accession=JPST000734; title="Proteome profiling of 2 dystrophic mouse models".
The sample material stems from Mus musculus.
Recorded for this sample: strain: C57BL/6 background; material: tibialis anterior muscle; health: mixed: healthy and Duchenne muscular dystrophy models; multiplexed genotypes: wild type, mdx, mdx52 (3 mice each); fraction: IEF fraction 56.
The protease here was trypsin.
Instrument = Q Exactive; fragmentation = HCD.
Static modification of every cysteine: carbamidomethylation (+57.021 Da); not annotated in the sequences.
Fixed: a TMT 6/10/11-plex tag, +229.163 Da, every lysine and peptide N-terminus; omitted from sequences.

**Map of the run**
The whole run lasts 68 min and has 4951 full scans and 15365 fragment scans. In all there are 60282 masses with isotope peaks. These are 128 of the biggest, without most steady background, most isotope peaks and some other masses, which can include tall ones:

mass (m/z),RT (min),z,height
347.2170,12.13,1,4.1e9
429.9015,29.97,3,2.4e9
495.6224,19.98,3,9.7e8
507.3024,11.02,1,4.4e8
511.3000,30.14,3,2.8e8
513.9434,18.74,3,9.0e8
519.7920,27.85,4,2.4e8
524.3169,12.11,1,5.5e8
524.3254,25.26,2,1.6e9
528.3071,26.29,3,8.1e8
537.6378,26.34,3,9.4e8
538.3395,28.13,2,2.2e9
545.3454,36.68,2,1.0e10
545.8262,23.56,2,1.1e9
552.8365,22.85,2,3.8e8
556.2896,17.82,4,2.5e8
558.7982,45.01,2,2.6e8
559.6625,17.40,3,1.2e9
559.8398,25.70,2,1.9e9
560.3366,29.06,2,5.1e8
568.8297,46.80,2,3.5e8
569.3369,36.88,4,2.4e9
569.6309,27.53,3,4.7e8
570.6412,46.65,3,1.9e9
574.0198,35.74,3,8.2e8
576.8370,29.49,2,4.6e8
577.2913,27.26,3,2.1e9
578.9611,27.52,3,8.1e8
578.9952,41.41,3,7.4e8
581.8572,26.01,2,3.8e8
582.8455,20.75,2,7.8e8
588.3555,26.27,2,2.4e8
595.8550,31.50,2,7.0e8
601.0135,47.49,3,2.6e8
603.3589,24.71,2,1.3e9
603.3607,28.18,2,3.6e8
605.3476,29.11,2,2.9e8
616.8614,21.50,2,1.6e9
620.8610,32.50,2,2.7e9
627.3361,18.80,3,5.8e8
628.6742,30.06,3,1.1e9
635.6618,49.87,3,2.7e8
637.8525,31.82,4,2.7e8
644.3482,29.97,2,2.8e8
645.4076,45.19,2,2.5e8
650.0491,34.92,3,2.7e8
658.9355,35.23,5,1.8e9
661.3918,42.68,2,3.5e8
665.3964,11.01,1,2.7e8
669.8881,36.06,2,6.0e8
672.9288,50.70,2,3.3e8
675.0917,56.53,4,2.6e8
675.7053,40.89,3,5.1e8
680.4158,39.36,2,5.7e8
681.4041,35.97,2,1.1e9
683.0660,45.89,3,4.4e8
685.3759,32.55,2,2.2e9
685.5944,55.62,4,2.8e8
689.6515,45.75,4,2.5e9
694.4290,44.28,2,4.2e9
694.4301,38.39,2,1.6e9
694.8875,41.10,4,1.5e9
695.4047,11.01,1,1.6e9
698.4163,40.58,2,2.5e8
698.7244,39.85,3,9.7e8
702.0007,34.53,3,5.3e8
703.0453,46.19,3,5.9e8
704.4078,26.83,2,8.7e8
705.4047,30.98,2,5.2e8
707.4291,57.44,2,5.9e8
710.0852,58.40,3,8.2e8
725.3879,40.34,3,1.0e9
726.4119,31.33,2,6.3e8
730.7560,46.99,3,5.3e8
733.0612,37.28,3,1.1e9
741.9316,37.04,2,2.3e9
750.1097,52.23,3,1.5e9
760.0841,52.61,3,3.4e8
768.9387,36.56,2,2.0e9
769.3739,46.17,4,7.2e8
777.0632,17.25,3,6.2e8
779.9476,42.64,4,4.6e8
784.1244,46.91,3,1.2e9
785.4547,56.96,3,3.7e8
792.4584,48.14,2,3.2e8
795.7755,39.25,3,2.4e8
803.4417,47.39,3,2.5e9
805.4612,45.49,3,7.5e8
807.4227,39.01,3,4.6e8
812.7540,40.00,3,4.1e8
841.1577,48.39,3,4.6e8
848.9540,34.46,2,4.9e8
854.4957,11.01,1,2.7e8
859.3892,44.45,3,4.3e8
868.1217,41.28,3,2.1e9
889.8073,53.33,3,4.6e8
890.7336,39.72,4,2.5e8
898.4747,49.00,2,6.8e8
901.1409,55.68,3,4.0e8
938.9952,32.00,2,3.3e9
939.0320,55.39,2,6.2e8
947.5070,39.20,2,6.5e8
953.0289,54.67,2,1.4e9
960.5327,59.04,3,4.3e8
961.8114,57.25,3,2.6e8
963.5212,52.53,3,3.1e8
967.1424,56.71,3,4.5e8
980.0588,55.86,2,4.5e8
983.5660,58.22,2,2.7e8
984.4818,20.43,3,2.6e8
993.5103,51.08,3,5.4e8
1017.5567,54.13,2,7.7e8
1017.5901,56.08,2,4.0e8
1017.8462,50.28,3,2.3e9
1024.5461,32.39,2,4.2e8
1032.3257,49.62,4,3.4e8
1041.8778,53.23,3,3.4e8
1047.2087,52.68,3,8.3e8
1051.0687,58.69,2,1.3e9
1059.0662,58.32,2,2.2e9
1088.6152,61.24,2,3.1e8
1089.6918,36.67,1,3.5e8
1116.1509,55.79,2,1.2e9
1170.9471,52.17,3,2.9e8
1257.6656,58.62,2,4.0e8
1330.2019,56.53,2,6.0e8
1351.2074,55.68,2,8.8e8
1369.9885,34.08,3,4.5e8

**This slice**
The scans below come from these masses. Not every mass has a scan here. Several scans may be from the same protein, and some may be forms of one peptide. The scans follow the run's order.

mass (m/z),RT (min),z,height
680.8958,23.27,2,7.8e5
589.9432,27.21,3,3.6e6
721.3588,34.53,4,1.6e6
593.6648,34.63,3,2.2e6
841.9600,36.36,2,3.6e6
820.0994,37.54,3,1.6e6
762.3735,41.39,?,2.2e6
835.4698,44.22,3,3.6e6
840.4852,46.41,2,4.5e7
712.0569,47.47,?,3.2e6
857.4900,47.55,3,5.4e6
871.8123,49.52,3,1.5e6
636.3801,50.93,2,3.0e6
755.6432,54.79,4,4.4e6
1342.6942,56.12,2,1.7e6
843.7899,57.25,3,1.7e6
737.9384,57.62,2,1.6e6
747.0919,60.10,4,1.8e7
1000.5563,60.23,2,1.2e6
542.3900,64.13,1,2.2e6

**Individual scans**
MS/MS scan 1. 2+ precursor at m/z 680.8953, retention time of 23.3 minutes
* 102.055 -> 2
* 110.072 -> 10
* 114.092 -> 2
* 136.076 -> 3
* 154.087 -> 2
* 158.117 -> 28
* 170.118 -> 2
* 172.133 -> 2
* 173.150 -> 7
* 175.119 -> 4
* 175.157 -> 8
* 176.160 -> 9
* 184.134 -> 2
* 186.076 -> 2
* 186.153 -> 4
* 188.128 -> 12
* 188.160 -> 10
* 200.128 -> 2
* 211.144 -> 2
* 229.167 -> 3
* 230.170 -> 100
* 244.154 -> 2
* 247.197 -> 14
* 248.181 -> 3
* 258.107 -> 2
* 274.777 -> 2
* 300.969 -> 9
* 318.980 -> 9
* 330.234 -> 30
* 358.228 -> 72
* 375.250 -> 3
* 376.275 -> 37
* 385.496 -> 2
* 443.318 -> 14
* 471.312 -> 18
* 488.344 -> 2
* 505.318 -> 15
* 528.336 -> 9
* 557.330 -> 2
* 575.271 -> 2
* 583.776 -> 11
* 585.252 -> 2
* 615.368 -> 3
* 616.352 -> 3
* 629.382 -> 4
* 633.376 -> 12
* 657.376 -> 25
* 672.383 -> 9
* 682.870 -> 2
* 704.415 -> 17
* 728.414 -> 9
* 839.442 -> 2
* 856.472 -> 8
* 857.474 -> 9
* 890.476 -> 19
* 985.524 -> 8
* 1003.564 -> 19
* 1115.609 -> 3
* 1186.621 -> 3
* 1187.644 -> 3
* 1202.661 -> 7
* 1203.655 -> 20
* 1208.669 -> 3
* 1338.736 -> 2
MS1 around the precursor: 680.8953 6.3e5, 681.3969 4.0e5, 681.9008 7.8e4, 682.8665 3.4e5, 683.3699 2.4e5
Fragment assignments:
y1: 376.275
y2: 505.318
y3: 633.376
y4: 704.415
y6: 890.476
y7: 1003.564
b1: 358.228
b2: 471.312
b3: 528.336
b4: 657.376
b5: 728.414
b6: 856.472
b7: 985.524
y3-H2O: 615.368
y3-NH3: 616.352
b6-NH3: 839.442
a1: 330.234
a2: 443.318
a4: 629.382
precursor-NH3 2+: 672.383
QE internal: 258.107
imm E: 102.055
intact tag: 230.170
Proposed sequence: QIGEAQEK - 99%
Protein: All trans-polyprenyl-diphosphate synthase PDSS2 (Pdss2, Q33DR3)

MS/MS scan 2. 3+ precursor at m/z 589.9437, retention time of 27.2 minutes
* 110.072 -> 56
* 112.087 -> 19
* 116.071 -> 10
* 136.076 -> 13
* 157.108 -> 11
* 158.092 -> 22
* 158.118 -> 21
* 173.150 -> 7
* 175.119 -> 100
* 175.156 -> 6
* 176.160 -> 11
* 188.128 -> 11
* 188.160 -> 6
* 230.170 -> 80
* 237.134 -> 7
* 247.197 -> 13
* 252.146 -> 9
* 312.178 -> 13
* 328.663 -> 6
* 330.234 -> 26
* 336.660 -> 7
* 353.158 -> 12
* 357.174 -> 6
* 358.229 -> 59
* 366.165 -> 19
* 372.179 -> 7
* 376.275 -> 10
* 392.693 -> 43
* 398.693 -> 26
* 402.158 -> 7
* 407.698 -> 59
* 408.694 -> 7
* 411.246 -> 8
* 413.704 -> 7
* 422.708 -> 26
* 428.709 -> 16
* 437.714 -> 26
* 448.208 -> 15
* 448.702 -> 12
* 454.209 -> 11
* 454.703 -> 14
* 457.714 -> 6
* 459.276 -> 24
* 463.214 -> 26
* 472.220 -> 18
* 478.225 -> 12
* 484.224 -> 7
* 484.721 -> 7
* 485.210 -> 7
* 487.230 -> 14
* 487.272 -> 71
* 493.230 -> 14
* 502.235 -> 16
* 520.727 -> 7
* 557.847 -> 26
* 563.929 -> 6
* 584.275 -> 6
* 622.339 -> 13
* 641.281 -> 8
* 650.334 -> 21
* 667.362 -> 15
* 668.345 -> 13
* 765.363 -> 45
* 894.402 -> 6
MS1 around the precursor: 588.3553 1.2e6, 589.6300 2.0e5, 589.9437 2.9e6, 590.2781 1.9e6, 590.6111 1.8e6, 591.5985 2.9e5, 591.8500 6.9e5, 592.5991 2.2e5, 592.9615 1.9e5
Fragment assignments: none made
Proposed sequence: unknown

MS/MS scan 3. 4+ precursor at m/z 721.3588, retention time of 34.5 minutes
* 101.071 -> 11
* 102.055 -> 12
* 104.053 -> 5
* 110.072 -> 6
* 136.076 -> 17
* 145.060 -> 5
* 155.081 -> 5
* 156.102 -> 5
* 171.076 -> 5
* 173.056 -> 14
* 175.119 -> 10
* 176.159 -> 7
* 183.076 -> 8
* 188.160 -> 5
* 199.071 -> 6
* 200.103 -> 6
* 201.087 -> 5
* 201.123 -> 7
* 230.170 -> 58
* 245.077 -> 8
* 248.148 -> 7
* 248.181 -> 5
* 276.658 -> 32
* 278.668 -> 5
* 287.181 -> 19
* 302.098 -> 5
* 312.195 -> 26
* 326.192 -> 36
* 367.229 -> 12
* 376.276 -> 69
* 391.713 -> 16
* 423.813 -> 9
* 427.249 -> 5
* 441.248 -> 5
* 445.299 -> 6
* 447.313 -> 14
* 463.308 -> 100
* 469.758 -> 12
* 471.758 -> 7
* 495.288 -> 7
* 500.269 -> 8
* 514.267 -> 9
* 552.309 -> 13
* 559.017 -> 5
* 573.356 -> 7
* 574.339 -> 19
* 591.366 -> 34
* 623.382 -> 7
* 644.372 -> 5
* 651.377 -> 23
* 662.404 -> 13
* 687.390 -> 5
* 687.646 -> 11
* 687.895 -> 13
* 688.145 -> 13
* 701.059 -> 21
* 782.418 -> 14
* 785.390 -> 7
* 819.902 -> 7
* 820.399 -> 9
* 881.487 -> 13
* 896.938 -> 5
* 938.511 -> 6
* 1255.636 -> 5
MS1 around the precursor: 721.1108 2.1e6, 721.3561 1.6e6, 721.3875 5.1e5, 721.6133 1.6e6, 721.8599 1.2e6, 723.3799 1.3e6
Fragment assignments:
b1: 367.229
b2: 495.288
b2 2+: 248.148
b3: 552.309
b3 2+: 276.658
b4: 651.377
b4 2+: 326.192
b5: 782.418
b5 2+: 391.713
b6: 881.487
b6 2+: 441.248
b7: 938.511
b7 2+: 469.758
y2-H2O: 201.087
a4: 623.382
GDE internal: 302.098
imm Q: 101.071
imm E: 102.055
imm M: 104.053
imm H: 110.072
imm Y: 136.076
intact tag: 230.170
Proposed sequence: HQGVMVGIM[+15.9949]VGMGQKDSYVGDEA - 40%; HQGVMVGIMVGM[+15.9949]GQKDSYVGDEA - 30%
Protein: a variant or close relative of Actin, alpha skeletal muscle (Acta1, P68134), if the peptide is right

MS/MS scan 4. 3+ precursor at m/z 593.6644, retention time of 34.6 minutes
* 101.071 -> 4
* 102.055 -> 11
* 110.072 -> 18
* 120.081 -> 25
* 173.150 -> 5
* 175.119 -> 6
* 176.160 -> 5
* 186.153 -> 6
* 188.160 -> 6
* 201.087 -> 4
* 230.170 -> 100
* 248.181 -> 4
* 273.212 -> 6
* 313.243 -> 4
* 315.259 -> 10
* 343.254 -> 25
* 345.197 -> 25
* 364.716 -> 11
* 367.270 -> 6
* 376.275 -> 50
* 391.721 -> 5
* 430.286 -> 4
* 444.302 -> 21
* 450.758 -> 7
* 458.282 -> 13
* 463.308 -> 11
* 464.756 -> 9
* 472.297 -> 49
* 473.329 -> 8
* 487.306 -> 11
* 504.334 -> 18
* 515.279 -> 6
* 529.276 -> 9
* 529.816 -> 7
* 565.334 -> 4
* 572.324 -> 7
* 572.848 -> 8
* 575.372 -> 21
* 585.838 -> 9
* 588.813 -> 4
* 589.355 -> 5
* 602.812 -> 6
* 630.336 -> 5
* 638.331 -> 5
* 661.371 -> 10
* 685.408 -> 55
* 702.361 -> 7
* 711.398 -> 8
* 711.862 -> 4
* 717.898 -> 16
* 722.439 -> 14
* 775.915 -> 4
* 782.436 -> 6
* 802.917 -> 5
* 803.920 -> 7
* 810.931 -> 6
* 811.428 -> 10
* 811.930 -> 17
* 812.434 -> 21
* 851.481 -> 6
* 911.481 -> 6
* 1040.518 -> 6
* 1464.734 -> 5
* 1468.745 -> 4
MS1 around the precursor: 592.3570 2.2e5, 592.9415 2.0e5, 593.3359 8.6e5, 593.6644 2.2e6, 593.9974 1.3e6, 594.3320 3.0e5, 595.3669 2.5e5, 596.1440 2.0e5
Fragment assignments:
y1: 376.275
y2: 504.334
y3: 575.372
y4: 722.439
y5: 851.481
y10 2+: 717.898
b1: 345.197
b2: 458.282
b3: 572.324
b4 2+: 364.716
b6 2+: 464.756
b7 2+: 529.276
b8 2+: 602.812
b9 2+: 638.331
b10 2+: 702.361
y2-NH3: 487.306
b4-NH3: 711.398
b5-NH3: 782.436
b5-NH3 2+: 391.721
b6-NH3: 911.481
b7-NH3: 1040.518
a2: 430.286
imm Q: 101.071
imm E: 102.055
imm F: 120.081
intact tag: 230.170
Proposed sequence: DLNRAEEFAQK - 99%
Protein: Trans-1,2-dihydrobenzene-1,2-diol dehydrogenase (Dhdh, Q9DBB8)

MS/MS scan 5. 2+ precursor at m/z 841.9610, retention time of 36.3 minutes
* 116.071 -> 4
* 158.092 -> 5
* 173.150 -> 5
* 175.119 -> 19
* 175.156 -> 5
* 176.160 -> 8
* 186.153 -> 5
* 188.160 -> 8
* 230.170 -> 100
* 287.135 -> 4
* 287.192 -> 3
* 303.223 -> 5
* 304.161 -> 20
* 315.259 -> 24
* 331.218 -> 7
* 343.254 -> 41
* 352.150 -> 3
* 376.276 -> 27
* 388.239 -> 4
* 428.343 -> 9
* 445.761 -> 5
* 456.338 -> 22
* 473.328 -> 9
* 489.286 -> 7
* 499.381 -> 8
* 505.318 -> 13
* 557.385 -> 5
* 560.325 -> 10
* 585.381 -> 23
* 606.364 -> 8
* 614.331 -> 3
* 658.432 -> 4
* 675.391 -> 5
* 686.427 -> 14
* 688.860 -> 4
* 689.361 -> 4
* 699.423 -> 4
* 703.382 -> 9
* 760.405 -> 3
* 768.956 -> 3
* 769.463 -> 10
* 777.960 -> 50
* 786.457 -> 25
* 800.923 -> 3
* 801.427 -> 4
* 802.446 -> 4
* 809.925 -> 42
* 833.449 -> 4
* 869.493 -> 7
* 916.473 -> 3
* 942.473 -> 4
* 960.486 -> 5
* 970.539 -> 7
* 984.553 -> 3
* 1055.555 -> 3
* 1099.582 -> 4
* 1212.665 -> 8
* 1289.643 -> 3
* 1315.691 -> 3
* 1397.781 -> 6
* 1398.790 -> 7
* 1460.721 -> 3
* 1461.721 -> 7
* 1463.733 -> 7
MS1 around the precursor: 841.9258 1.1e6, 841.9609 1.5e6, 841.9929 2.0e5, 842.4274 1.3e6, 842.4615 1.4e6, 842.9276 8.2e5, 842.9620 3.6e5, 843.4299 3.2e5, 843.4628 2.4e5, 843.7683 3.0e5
Fragment assignments:
y1: 376.276
y2: 505.318
y3: 606.364
b1: 343.254
b2: 456.338
b3: 585.381
b4: 686.427
y5-CH4SO: 786.457
b5-CH4SO: 769.463
b9-H2O: 1289.643
a1: 315.259
a2: 428.343
a3: 557.385
a4: 658.432
intact tag: 230.170
Proposed sequence: IIETM[+15.9949]PM[+15.9949]TEK - 99%
Protein: Acyl-CoA-binding domain-containing protein 5 (Acbd5, Q5XG73)

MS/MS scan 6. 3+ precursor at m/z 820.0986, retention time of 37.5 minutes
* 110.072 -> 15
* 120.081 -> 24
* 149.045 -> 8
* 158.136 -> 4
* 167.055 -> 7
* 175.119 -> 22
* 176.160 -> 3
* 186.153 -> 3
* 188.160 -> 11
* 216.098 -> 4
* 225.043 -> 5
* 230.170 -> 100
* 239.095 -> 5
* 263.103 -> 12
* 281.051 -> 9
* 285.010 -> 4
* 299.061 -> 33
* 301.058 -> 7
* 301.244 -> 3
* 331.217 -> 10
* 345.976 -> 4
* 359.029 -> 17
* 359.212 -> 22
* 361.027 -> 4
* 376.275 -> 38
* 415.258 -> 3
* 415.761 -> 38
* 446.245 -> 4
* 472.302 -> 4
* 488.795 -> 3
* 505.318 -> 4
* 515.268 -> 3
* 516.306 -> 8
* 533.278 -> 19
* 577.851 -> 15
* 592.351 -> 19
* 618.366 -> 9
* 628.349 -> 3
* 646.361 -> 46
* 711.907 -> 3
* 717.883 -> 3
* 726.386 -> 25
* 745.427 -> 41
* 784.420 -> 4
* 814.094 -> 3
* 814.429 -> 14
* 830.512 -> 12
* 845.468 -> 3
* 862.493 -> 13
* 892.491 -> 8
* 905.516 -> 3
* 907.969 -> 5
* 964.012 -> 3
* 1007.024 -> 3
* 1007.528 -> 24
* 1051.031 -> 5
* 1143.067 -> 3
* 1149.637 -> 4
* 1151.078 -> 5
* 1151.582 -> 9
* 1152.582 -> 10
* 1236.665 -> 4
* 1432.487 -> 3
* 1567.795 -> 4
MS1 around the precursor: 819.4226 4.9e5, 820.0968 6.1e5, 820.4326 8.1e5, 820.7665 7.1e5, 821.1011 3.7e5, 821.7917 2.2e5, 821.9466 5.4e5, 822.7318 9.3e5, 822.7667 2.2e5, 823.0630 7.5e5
Fragment assignments:
y1: 175.119
y3 2+: 331.217
y5: 862.493
y8: 1149.637
y9: 1236.665
y11 2+: 726.386
y16 2+: 1007.024
b1: 359.212
b2: 446.245
b3: 533.278
b4: 646.361
b5: 745.427
b6: 892.491
b7: 1007.528
y5-NH3: 845.468
b3-H2O: 515.268
b4-H2O: 628.349
a4: 618.366
precursor-H2O 3+: 814.094
precursor-NH3 3+: 814.429
imm F: 120.081
intact tag: 230.170
Proposed sequence: ESSLVFDSQSSSISNKER - 99%
Protein: Aminopeptidase N (Anpep, P97449)

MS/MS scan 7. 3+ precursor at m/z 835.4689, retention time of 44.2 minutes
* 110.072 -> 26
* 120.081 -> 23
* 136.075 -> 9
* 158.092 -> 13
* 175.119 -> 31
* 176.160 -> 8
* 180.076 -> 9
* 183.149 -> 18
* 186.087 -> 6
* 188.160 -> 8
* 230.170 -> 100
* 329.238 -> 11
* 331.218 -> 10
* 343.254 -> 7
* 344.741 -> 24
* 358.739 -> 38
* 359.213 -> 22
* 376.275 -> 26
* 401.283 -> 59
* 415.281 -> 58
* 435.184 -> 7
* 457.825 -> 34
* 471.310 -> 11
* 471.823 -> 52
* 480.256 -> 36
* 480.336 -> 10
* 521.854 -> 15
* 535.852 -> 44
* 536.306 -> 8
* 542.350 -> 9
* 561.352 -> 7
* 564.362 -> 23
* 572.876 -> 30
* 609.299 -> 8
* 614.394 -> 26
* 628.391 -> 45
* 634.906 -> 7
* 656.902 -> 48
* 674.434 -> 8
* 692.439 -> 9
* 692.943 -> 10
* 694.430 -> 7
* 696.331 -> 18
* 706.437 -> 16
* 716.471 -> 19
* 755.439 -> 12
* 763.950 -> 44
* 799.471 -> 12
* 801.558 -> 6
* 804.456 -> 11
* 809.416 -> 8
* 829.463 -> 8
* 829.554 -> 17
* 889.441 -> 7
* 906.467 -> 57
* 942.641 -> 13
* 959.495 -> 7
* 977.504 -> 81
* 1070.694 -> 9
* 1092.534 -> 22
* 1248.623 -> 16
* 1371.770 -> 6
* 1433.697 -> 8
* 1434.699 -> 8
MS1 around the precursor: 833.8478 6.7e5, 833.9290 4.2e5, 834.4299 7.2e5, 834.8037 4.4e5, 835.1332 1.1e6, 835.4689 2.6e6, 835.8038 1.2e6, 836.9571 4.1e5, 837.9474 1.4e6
Fragment assignments:
y1: 175.119
y4: 480.256
y5: 609.299
y6: 696.331
y7: 809.416
y8: 906.467
y9: 977.504
y10: 1092.534
y12: 1248.623
y14: 1433.697
b1: 359.213
b2: 716.471
b2 2+: 358.739
b3: 829.554
b3 2+: 415.281
b4: 942.641
b4 2+: 471.823
b5: 1070.694
b5 2+: 535.852
b6 2+: 564.362
b7 2+: 628.391
b8 2+: 656.902
b9 2+: 706.437
b10 2+: 763.950
b11 2+: 799.471
y1-NH3: 158.092
y8-NH3: 889.441
y9-H2O: 959.495
b10-NH3 2+: 755.439
a1: 331.218
a3: 801.558
precursor-NH3 3+: 829.463
QG internal: 186.087
ETGF internal: 435.184
imm F: 120.081
intact tag: 230.170
y14 M+1: 1434.699
Proposed sequence: EKIIQGQGVDAPLSETGFR with an M+1 precursor - 99%
Protein: Fructose-2,6-bisphosphatase TIGAR (Tigar, Q8BZA9)

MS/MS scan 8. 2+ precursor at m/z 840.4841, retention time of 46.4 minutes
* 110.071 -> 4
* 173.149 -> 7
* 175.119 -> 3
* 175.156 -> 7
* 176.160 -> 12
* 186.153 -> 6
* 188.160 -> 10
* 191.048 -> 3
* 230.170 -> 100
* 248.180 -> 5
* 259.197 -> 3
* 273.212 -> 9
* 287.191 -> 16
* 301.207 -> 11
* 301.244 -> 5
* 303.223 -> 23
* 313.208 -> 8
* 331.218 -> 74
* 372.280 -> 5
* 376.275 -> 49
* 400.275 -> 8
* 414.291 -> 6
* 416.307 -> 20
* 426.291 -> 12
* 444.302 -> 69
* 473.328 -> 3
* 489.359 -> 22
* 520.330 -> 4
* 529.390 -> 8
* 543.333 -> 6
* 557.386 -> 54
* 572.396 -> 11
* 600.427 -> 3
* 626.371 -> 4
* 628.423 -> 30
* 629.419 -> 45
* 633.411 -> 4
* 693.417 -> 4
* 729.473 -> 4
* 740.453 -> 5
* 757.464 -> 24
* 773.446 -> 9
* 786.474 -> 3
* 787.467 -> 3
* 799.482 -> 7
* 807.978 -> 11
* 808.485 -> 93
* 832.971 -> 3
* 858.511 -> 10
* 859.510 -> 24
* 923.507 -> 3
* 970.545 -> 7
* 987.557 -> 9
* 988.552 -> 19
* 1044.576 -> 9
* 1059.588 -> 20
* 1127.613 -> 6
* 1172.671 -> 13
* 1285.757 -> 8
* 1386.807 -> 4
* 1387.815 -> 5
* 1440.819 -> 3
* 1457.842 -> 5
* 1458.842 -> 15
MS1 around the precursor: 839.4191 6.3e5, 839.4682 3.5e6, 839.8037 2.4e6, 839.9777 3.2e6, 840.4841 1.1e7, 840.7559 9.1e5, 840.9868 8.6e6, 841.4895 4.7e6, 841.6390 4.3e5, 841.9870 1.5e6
Fragment assignments:
y1: 376.275
y2: 489.359
y4: 693.417
y6: 923.507
b1: 331.218
b2: 444.302
b3: 557.386
b4: 628.423
b5: 757.464
b6: 858.511
b7: 987.557
b8: 1044.576
y3-CH4SO: 572.396
y4-CH4SO: 629.419
y6-CH4SO: 859.510
y7-CH4SO: 988.552
y8-CH4SO: 1059.588
y9-CH4SO: 1172.671
y10-CH4SO: 1285.757
b2-H2O: 426.291
b9-CH4SO: 1127.613
a1: 303.223
a2: 416.307
a3: 529.390
a4: 600.427
a5: 729.473
precursor-CH4SO 2+: 808.485
intact tag: 230.170
Proposed sequence: TILAETEGM[+15.9949]LK - 99%
Protein: Ribosome-binding protein 1 (Rrbp1, Q99PL5)

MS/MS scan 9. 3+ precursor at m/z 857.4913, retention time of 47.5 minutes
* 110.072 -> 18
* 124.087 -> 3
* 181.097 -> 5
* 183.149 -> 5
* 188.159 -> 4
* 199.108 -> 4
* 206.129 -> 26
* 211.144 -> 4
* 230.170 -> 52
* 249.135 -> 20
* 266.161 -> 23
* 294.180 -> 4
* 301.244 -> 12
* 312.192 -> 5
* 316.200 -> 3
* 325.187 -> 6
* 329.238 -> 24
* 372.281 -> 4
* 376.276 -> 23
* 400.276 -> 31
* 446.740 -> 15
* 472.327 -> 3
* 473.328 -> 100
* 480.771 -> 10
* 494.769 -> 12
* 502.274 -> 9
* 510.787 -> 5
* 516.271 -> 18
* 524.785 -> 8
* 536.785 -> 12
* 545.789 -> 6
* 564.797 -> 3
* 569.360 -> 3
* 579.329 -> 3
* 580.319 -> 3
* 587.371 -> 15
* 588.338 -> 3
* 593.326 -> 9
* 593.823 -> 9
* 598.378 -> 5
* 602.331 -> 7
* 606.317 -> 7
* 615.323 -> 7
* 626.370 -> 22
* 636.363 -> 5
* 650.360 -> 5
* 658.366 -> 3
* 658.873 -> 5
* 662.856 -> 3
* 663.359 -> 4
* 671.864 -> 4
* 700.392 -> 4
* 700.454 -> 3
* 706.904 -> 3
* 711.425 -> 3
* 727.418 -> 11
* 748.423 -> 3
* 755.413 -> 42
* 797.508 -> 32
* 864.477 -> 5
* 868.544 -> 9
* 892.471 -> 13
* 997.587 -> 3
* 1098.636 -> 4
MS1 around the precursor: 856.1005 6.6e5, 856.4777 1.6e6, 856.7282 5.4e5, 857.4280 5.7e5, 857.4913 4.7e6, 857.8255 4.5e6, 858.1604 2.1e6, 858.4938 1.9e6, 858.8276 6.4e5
Fragment assignments:
y1: 376.276
y2: 473.328
y3: 587.371
y4: 700.454
y5: 797.508
y6: 868.544
y7: 997.587
y8: 1098.636
b7 2+: 524.785
y3-H2O: 569.360
b7-NH3 2+: 516.271
b8-NH3 2+: 564.797
b9-NH3 2+: 615.323
b10-NH3 2+: 671.864
PTL-H2O internal: 294.180
PTL internal: 312.192
PLN internal: 325.187
imm H: 110.072
intact tag: 230.170
Proposed sequence: RVAPEEHPTLLTEAPLNPK - 98%
Protein: Actin, alpha skeletal muscle (Acta1, P68134) (or a close relative)

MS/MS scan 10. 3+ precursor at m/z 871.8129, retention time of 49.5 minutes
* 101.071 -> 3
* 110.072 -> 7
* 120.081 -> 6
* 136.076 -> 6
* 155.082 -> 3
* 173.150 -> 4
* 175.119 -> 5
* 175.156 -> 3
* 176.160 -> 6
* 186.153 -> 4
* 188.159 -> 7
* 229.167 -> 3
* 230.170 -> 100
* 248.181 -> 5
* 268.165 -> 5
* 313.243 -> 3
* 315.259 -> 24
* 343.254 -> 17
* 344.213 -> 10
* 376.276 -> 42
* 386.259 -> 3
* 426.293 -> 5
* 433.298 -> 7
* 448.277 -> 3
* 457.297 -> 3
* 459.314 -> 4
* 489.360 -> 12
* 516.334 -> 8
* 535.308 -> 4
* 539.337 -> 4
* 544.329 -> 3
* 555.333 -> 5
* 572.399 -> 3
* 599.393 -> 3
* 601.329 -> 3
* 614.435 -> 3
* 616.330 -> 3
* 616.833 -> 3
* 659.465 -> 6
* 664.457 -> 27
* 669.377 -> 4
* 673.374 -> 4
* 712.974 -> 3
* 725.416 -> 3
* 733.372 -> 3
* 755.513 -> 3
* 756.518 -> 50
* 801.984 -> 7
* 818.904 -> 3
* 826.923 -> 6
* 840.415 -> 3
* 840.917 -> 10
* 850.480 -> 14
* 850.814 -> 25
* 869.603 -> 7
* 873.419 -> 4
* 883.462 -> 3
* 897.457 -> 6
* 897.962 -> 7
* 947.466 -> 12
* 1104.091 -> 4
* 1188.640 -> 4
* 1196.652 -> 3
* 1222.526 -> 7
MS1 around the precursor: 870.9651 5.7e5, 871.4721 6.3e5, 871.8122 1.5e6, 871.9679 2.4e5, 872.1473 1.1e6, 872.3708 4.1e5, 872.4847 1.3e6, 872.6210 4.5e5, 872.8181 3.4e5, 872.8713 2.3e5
Fragment assignments:
y1: 376.276
y2: 489.360
y4: 659.465
y5: 756.518
y6: 869.603
y8 2+: 664.457
y10 2+: 801.984
b1: 343.254
b4: 733.372
b2-CH4SO: 426.293
b3-CH4SO: 555.333
b4-CH4SO: 669.377
b6-CH4SO: 947.466
b8-CH4SO: 1222.526
a1: 315.259
precursor-CH4SO 3+: 850.480
LPG internal: 268.165
TKL internal: 572.399
imm Y: 136.076
intact tag: 230.170
precursor-CH4SO 3+ M+1: 850.814
Proposed sequence: IM[+15.9949]ENYDCDTKLPGLLK - 99%
Protein: ATP-binding cassette sub-family F member 3 (Abcf3, Q8K268)

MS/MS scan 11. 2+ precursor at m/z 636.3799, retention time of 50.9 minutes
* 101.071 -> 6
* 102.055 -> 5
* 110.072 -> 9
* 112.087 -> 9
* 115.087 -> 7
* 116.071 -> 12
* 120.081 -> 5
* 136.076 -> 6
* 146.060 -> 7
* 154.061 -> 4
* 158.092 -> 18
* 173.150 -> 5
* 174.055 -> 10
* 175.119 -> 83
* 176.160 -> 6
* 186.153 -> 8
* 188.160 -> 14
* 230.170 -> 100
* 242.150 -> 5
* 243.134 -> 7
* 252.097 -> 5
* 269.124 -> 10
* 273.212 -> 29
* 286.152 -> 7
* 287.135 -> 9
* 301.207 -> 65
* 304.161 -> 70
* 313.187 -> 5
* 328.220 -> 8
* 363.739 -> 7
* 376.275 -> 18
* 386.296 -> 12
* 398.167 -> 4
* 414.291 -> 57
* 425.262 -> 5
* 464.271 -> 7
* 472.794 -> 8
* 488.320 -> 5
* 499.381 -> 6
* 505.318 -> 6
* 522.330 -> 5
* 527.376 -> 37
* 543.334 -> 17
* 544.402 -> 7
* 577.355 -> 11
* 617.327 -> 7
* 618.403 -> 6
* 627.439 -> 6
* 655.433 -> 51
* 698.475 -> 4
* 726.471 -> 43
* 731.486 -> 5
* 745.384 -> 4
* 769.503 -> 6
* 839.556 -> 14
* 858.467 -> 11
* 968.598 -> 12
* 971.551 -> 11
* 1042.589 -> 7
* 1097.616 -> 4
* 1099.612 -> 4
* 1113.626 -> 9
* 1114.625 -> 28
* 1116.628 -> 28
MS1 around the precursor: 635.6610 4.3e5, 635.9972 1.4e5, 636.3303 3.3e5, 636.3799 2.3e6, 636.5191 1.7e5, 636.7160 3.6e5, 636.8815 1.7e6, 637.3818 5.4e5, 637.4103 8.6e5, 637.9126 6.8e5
Fragment assignments:
y1: 175.119
y2: 304.161
y5: 617.327
y6: 745.384
y7: 858.467
y8: 971.551
b1: 301.207
b2: 414.291
b3: 527.376
b4: 655.433
b5: 726.471
b6: 839.556
b7: 968.598
y1-NH3: 158.092
y2-H2O: 286.152
y2-NH3: 287.135
a1: 273.212
a2: 386.296
a3: 499.381
a4: 627.439
a5: 698.475
LQ internal: 242.150
LE internal: 243.134
LQA internal: 313.187
imm Q: 101.071
imm E: 102.055
imm R-NH3: 112.087
intact tag: 230.170
Proposed sequence: ALLQALEER - 99%
Protein: Vacuolar protein sorting 13D (Vps13d, B1ART2)

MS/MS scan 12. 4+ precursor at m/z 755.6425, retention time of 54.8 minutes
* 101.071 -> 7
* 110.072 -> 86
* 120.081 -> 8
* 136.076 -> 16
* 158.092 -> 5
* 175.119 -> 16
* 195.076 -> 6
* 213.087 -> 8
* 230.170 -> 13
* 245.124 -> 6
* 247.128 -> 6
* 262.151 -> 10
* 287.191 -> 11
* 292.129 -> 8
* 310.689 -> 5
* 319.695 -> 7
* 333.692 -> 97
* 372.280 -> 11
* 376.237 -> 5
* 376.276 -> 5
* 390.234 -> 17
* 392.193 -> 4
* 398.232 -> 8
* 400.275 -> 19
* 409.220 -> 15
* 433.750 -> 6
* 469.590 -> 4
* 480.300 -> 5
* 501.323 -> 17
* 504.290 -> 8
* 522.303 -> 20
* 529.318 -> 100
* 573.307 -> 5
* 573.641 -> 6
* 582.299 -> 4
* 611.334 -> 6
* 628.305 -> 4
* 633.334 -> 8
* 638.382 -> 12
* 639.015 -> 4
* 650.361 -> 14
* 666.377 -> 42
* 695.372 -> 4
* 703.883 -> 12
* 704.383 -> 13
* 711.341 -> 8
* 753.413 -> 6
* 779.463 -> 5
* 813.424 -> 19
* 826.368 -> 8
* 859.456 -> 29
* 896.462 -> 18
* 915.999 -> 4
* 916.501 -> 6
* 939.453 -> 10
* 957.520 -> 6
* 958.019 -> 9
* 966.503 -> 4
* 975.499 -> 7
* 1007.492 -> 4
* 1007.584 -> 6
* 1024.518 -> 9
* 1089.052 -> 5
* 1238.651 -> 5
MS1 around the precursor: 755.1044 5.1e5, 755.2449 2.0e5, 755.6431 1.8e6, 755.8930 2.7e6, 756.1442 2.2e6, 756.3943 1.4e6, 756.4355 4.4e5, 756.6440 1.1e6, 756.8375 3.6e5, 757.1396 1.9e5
Fragment assignments:
y1: 175.119
y2: 262.151
y3: 409.220
y4: 522.303
y5: 650.361
y6: 813.424
b1: 287.191
b2: 400.275
b3: 529.318
b4: 666.377
b4 2+: 333.692
b5: 779.463
b5 2+: 390.234
b7 2+: 504.290
b10 2+: 703.883
b10 3+: 469.590
b11 2+: 753.413
b13 2+: 859.456
b13 3+: 573.307
b14 2+: 915.999
y1-NH3: 158.092
y2-NH3: 245.124
y3-NH3: 392.193
y5-NH3: 633.334
y7-CH4SO: 896.462
y8-CH4SO: 1024.518
y10-CH4SO: 1238.651
b10-NH3 2+: 695.372
b15-H2O 2+: 957.520
a2: 372.280
a3: 501.323
a4: 638.382
PD internal: 213.087
YQ internal: 292.129
imm Q: 101.071
imm H: 110.072
imm F: 120.081
imm Y: 136.076
intact tag: 230.170
b13 3+ M+1: 573.641
b10 2+ M+1: 704.383
b14 2+ M+1: 916.501
b15-H2O 2+ M+1: 958.019
Proposed sequence: GLEHLLDENRVPDLTQM[+15.9949]YQLFSR - 99%
Protein: Cullin-4A (Cul4a, Q3TCH7)

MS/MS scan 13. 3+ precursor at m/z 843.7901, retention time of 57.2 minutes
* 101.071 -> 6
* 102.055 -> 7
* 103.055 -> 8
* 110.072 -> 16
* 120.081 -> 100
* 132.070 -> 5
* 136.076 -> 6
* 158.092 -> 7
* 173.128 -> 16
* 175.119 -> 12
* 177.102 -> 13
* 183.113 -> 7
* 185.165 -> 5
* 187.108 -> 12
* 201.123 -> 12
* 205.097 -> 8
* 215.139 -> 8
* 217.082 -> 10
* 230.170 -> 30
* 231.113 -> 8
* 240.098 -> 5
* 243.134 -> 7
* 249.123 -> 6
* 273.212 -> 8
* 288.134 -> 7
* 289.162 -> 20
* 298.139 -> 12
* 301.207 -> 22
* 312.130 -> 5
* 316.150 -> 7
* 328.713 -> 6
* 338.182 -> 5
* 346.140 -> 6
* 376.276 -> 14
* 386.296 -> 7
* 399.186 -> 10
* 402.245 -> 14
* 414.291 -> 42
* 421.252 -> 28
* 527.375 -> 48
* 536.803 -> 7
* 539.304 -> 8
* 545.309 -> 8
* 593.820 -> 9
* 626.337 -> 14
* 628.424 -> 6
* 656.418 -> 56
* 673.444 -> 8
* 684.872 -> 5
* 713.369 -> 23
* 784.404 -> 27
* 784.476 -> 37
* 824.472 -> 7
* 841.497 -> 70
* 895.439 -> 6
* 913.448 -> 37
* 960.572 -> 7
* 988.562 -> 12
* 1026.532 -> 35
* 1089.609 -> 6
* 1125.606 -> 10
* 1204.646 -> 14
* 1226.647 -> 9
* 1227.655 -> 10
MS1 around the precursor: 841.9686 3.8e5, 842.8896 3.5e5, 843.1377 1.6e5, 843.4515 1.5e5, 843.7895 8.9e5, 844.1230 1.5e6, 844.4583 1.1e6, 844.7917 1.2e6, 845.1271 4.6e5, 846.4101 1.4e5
Fragment assignments:
y1: 175.119
y3: 289.162
y4: 402.245
y5: 539.304
y6: 626.337
y7: 713.369
y8: 784.404
y9: 913.448
y10: 1026.532
y11: 1125.606
y12: 1226.647
b1: 301.207
b2: 414.291
b3: 527.375
b4: 656.418
b5: 784.476
b6: 841.497
b7: 988.562
b8: 1089.609
b9: 1204.646
y1-NH3: 158.092
y9-H2O: 895.439
b6-NH3: 824.472
a1: 273.212
a2: 386.296
a4: 628.424
a7: 960.572
VT-CO internal: 173.128
GF-CO internal: 177.102
VT-H2O internal: 183.113
VT internal: 201.123
GF internal: 205.097
LE-CO internal: 215.139
TD internal: 217.082
FT-H2O internal: 231.113
LE internal: 243.134
FT internal: 249.123
TDV-H2O internal: 298.139
SSH internal: 312.130
TDV internal: 316.150
SHI internal: 338.182
imm Q: 101.071
imm E: 102.055
imm H: 110.072
imm F: 120.081
intact tag: 230.170
y12 M+1: 1227.655
Proposed sequence: ALLEQGFTDVTVLEASSHIGGR - 99%
Protein: Isoform 2 of Spermine oxidase (Smox, Q99K82-2) (or a close relative)

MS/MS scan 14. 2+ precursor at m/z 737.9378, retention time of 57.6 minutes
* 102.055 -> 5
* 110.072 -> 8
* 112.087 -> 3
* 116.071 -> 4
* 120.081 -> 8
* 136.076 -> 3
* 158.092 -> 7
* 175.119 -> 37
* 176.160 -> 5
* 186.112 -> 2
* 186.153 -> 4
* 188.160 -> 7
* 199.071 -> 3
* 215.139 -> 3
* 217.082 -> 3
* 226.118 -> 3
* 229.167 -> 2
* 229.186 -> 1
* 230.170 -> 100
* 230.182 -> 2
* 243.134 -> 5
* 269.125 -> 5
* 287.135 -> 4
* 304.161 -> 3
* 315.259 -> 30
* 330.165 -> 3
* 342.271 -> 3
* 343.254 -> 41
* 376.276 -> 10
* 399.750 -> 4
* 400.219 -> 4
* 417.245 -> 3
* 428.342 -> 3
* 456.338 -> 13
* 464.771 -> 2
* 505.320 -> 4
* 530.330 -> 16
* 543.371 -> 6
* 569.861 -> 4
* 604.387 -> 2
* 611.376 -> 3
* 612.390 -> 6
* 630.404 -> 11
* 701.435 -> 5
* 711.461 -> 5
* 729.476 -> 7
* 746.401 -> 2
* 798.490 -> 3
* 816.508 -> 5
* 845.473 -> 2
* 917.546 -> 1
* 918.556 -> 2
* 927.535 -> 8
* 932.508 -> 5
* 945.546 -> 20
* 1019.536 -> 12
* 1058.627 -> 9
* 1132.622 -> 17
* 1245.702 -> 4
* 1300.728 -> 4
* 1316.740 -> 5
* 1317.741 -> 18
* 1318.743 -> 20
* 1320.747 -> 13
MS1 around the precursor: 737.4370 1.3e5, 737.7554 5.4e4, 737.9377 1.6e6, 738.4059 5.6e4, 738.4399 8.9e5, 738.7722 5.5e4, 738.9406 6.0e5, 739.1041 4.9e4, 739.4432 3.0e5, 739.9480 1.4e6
Fragment assignments:
y1: 175.119
y2: 304.161
y3: 417.245
y4: 530.330
y6: 746.401
y7: 845.473
y8: 932.508
y9: 1019.536
y10: 1132.622
b1: 343.254
b2: 456.338
b3: 543.371
b4: 630.404
b5: 729.476
b6: 816.508
b7: 945.546
b8: 1058.627
y1-NH3: 158.092
y2-NH3: 287.135
y3-NH3: 400.219
b4-H2O: 612.390
b5-H2O: 711.461
b6-H2O: 798.490
b7-H2O: 927.535
a1: 315.259
a2: 428.342
a7: 917.546
SE-H2O internal: 199.071
EL-CO internal: 215.139
SE internal: 217.082
EL internal: 243.134
SEL internal: 330.165
imm E: 102.055
imm R-NH3: 112.087
intact tag: 230.170
a7 M+1: 918.556
Proposed sequence: IISSVSELLER - 99%
Protein: Midasin (Mdn1, A2ANY6)

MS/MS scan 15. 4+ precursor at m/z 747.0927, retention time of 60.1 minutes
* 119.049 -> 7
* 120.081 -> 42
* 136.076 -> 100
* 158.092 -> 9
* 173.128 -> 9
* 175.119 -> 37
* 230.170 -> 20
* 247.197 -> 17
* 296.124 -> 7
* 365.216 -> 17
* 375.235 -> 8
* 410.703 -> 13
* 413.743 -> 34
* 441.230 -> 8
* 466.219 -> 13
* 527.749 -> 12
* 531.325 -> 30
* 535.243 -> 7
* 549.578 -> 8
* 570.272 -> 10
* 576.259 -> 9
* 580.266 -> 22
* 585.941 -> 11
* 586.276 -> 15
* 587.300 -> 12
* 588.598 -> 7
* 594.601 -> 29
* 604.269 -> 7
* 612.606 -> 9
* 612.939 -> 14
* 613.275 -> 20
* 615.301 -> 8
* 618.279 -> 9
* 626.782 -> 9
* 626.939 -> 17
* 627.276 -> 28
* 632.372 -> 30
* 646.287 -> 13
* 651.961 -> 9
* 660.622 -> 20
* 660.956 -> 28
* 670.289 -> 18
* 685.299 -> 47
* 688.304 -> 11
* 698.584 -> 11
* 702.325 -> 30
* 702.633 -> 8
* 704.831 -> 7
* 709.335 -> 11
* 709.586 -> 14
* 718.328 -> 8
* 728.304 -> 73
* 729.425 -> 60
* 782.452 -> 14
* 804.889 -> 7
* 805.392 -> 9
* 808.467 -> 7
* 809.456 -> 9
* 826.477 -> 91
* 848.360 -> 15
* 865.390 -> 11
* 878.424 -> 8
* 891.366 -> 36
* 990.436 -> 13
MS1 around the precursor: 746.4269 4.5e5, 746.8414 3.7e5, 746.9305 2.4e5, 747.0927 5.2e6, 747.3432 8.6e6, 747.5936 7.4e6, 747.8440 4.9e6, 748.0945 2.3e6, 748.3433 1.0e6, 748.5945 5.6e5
Fragment assignments: none made
Proposed sequence: no confident match

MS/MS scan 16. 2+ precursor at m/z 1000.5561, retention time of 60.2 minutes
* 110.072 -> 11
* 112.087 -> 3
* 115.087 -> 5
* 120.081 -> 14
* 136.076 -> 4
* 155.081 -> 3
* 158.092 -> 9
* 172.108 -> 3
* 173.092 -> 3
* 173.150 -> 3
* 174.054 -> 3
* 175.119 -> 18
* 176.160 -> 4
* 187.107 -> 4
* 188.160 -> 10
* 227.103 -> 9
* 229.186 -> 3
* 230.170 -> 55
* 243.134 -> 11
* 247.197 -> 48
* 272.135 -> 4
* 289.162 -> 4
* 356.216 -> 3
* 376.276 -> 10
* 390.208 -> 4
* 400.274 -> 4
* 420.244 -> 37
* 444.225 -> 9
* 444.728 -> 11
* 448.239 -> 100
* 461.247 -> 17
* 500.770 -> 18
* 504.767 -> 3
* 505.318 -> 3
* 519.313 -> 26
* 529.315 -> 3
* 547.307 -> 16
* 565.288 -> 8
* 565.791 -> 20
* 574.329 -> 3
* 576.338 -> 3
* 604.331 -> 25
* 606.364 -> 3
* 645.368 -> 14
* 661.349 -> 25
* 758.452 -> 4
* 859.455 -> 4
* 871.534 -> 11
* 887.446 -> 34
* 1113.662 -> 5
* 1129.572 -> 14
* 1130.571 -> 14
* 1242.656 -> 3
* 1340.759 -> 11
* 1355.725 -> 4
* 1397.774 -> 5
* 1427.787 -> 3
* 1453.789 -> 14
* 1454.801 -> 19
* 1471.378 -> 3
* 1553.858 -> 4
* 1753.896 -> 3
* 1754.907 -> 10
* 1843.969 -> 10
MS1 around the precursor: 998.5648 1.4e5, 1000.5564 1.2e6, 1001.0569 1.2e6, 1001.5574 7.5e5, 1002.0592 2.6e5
Fragment assignments:
y1: 175.119
y3: 289.162
y4: 390.208
y5: 461.247
y6: 574.329
y7: 645.368
y8: 758.452
y9: 871.534
y11: 1113.662
y15: 1453.789
b1: 448.239
b2: 547.307
b3: 604.331
b4: 661.349
b6: 887.446
b8: 1129.572
b9: 1242.656
y1-NH3: 158.092
y3-NH3: 272.135
a1: 420.244
a2: 519.313
a3: 576.338
a6: 859.455
GP internal: 155.081
AT internal: 173.092
PE internal: 227.103
EI internal: 243.134
IEL internal: 356.216
imm R-NH3: 112.087
intact tag: 230.170
b8 M+1: 1130.571
y15 M+1: 1454.801
Proposed sequence: W[+31.9898]VGGPEIELIAIATGGR - 90%
Protein: T-complex protein 1 subunit epsilon (Cct5, P80316)

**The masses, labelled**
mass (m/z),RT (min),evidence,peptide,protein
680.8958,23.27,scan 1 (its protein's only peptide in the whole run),QIGEAQEK,Pdss2 (rests on one peptide)
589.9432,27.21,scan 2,unknown,-
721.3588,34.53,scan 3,HQGVMVGIM[+15.9949]VGMGQKDSYVGDEA (only a guess),"a variant or close relative of Acta1, if the peptide is right"
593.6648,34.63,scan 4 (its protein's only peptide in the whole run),DLNRAEEFAQK,Dhdh (rests on one peptide)
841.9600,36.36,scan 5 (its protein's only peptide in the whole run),IIETM[+15.9949]PM[+15.9949]TEK,Acbd5 (rests on one peptide)
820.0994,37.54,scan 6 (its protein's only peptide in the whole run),ESSLVFDSQSSSISNKER,Anpep (rests on one peptide)
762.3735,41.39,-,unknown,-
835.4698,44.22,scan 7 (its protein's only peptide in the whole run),EKIIQGQGVDAPLSETGFR with an M+1 precursor,Tigar (rests on one peptide)
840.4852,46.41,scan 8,TILAETEGM[+15.9949]LK,Rrbp1
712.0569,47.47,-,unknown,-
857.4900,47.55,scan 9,RVAPEEHPTLLTEAPLNPK,Acta1 (or a close relative)
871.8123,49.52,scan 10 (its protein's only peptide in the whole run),IM[+15.9949]ENYDCDTKLPGLLK,Abcf3 (rests on one peptide)
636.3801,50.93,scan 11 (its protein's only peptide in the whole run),ALLQALEER,Vps13d (rests on one peptide)
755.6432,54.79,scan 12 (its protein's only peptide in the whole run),GLEHLLDENRVPDLTQM[+15.9949]YQLFSR,Cul4a (rests on one peptide)
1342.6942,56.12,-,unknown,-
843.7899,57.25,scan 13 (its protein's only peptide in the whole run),ALLEQGFTDVTVLEASSHIGGR,Smox (or a close relative) (rests on one peptide)
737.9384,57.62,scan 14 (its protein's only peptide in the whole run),IISSVSELLER,Mdn1 (rests on one peptide)
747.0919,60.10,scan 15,unknown,-
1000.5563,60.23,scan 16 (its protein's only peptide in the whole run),W[+31.9898]VGGPEIELIAIATGGR,Cct5 (rests on one peptide)
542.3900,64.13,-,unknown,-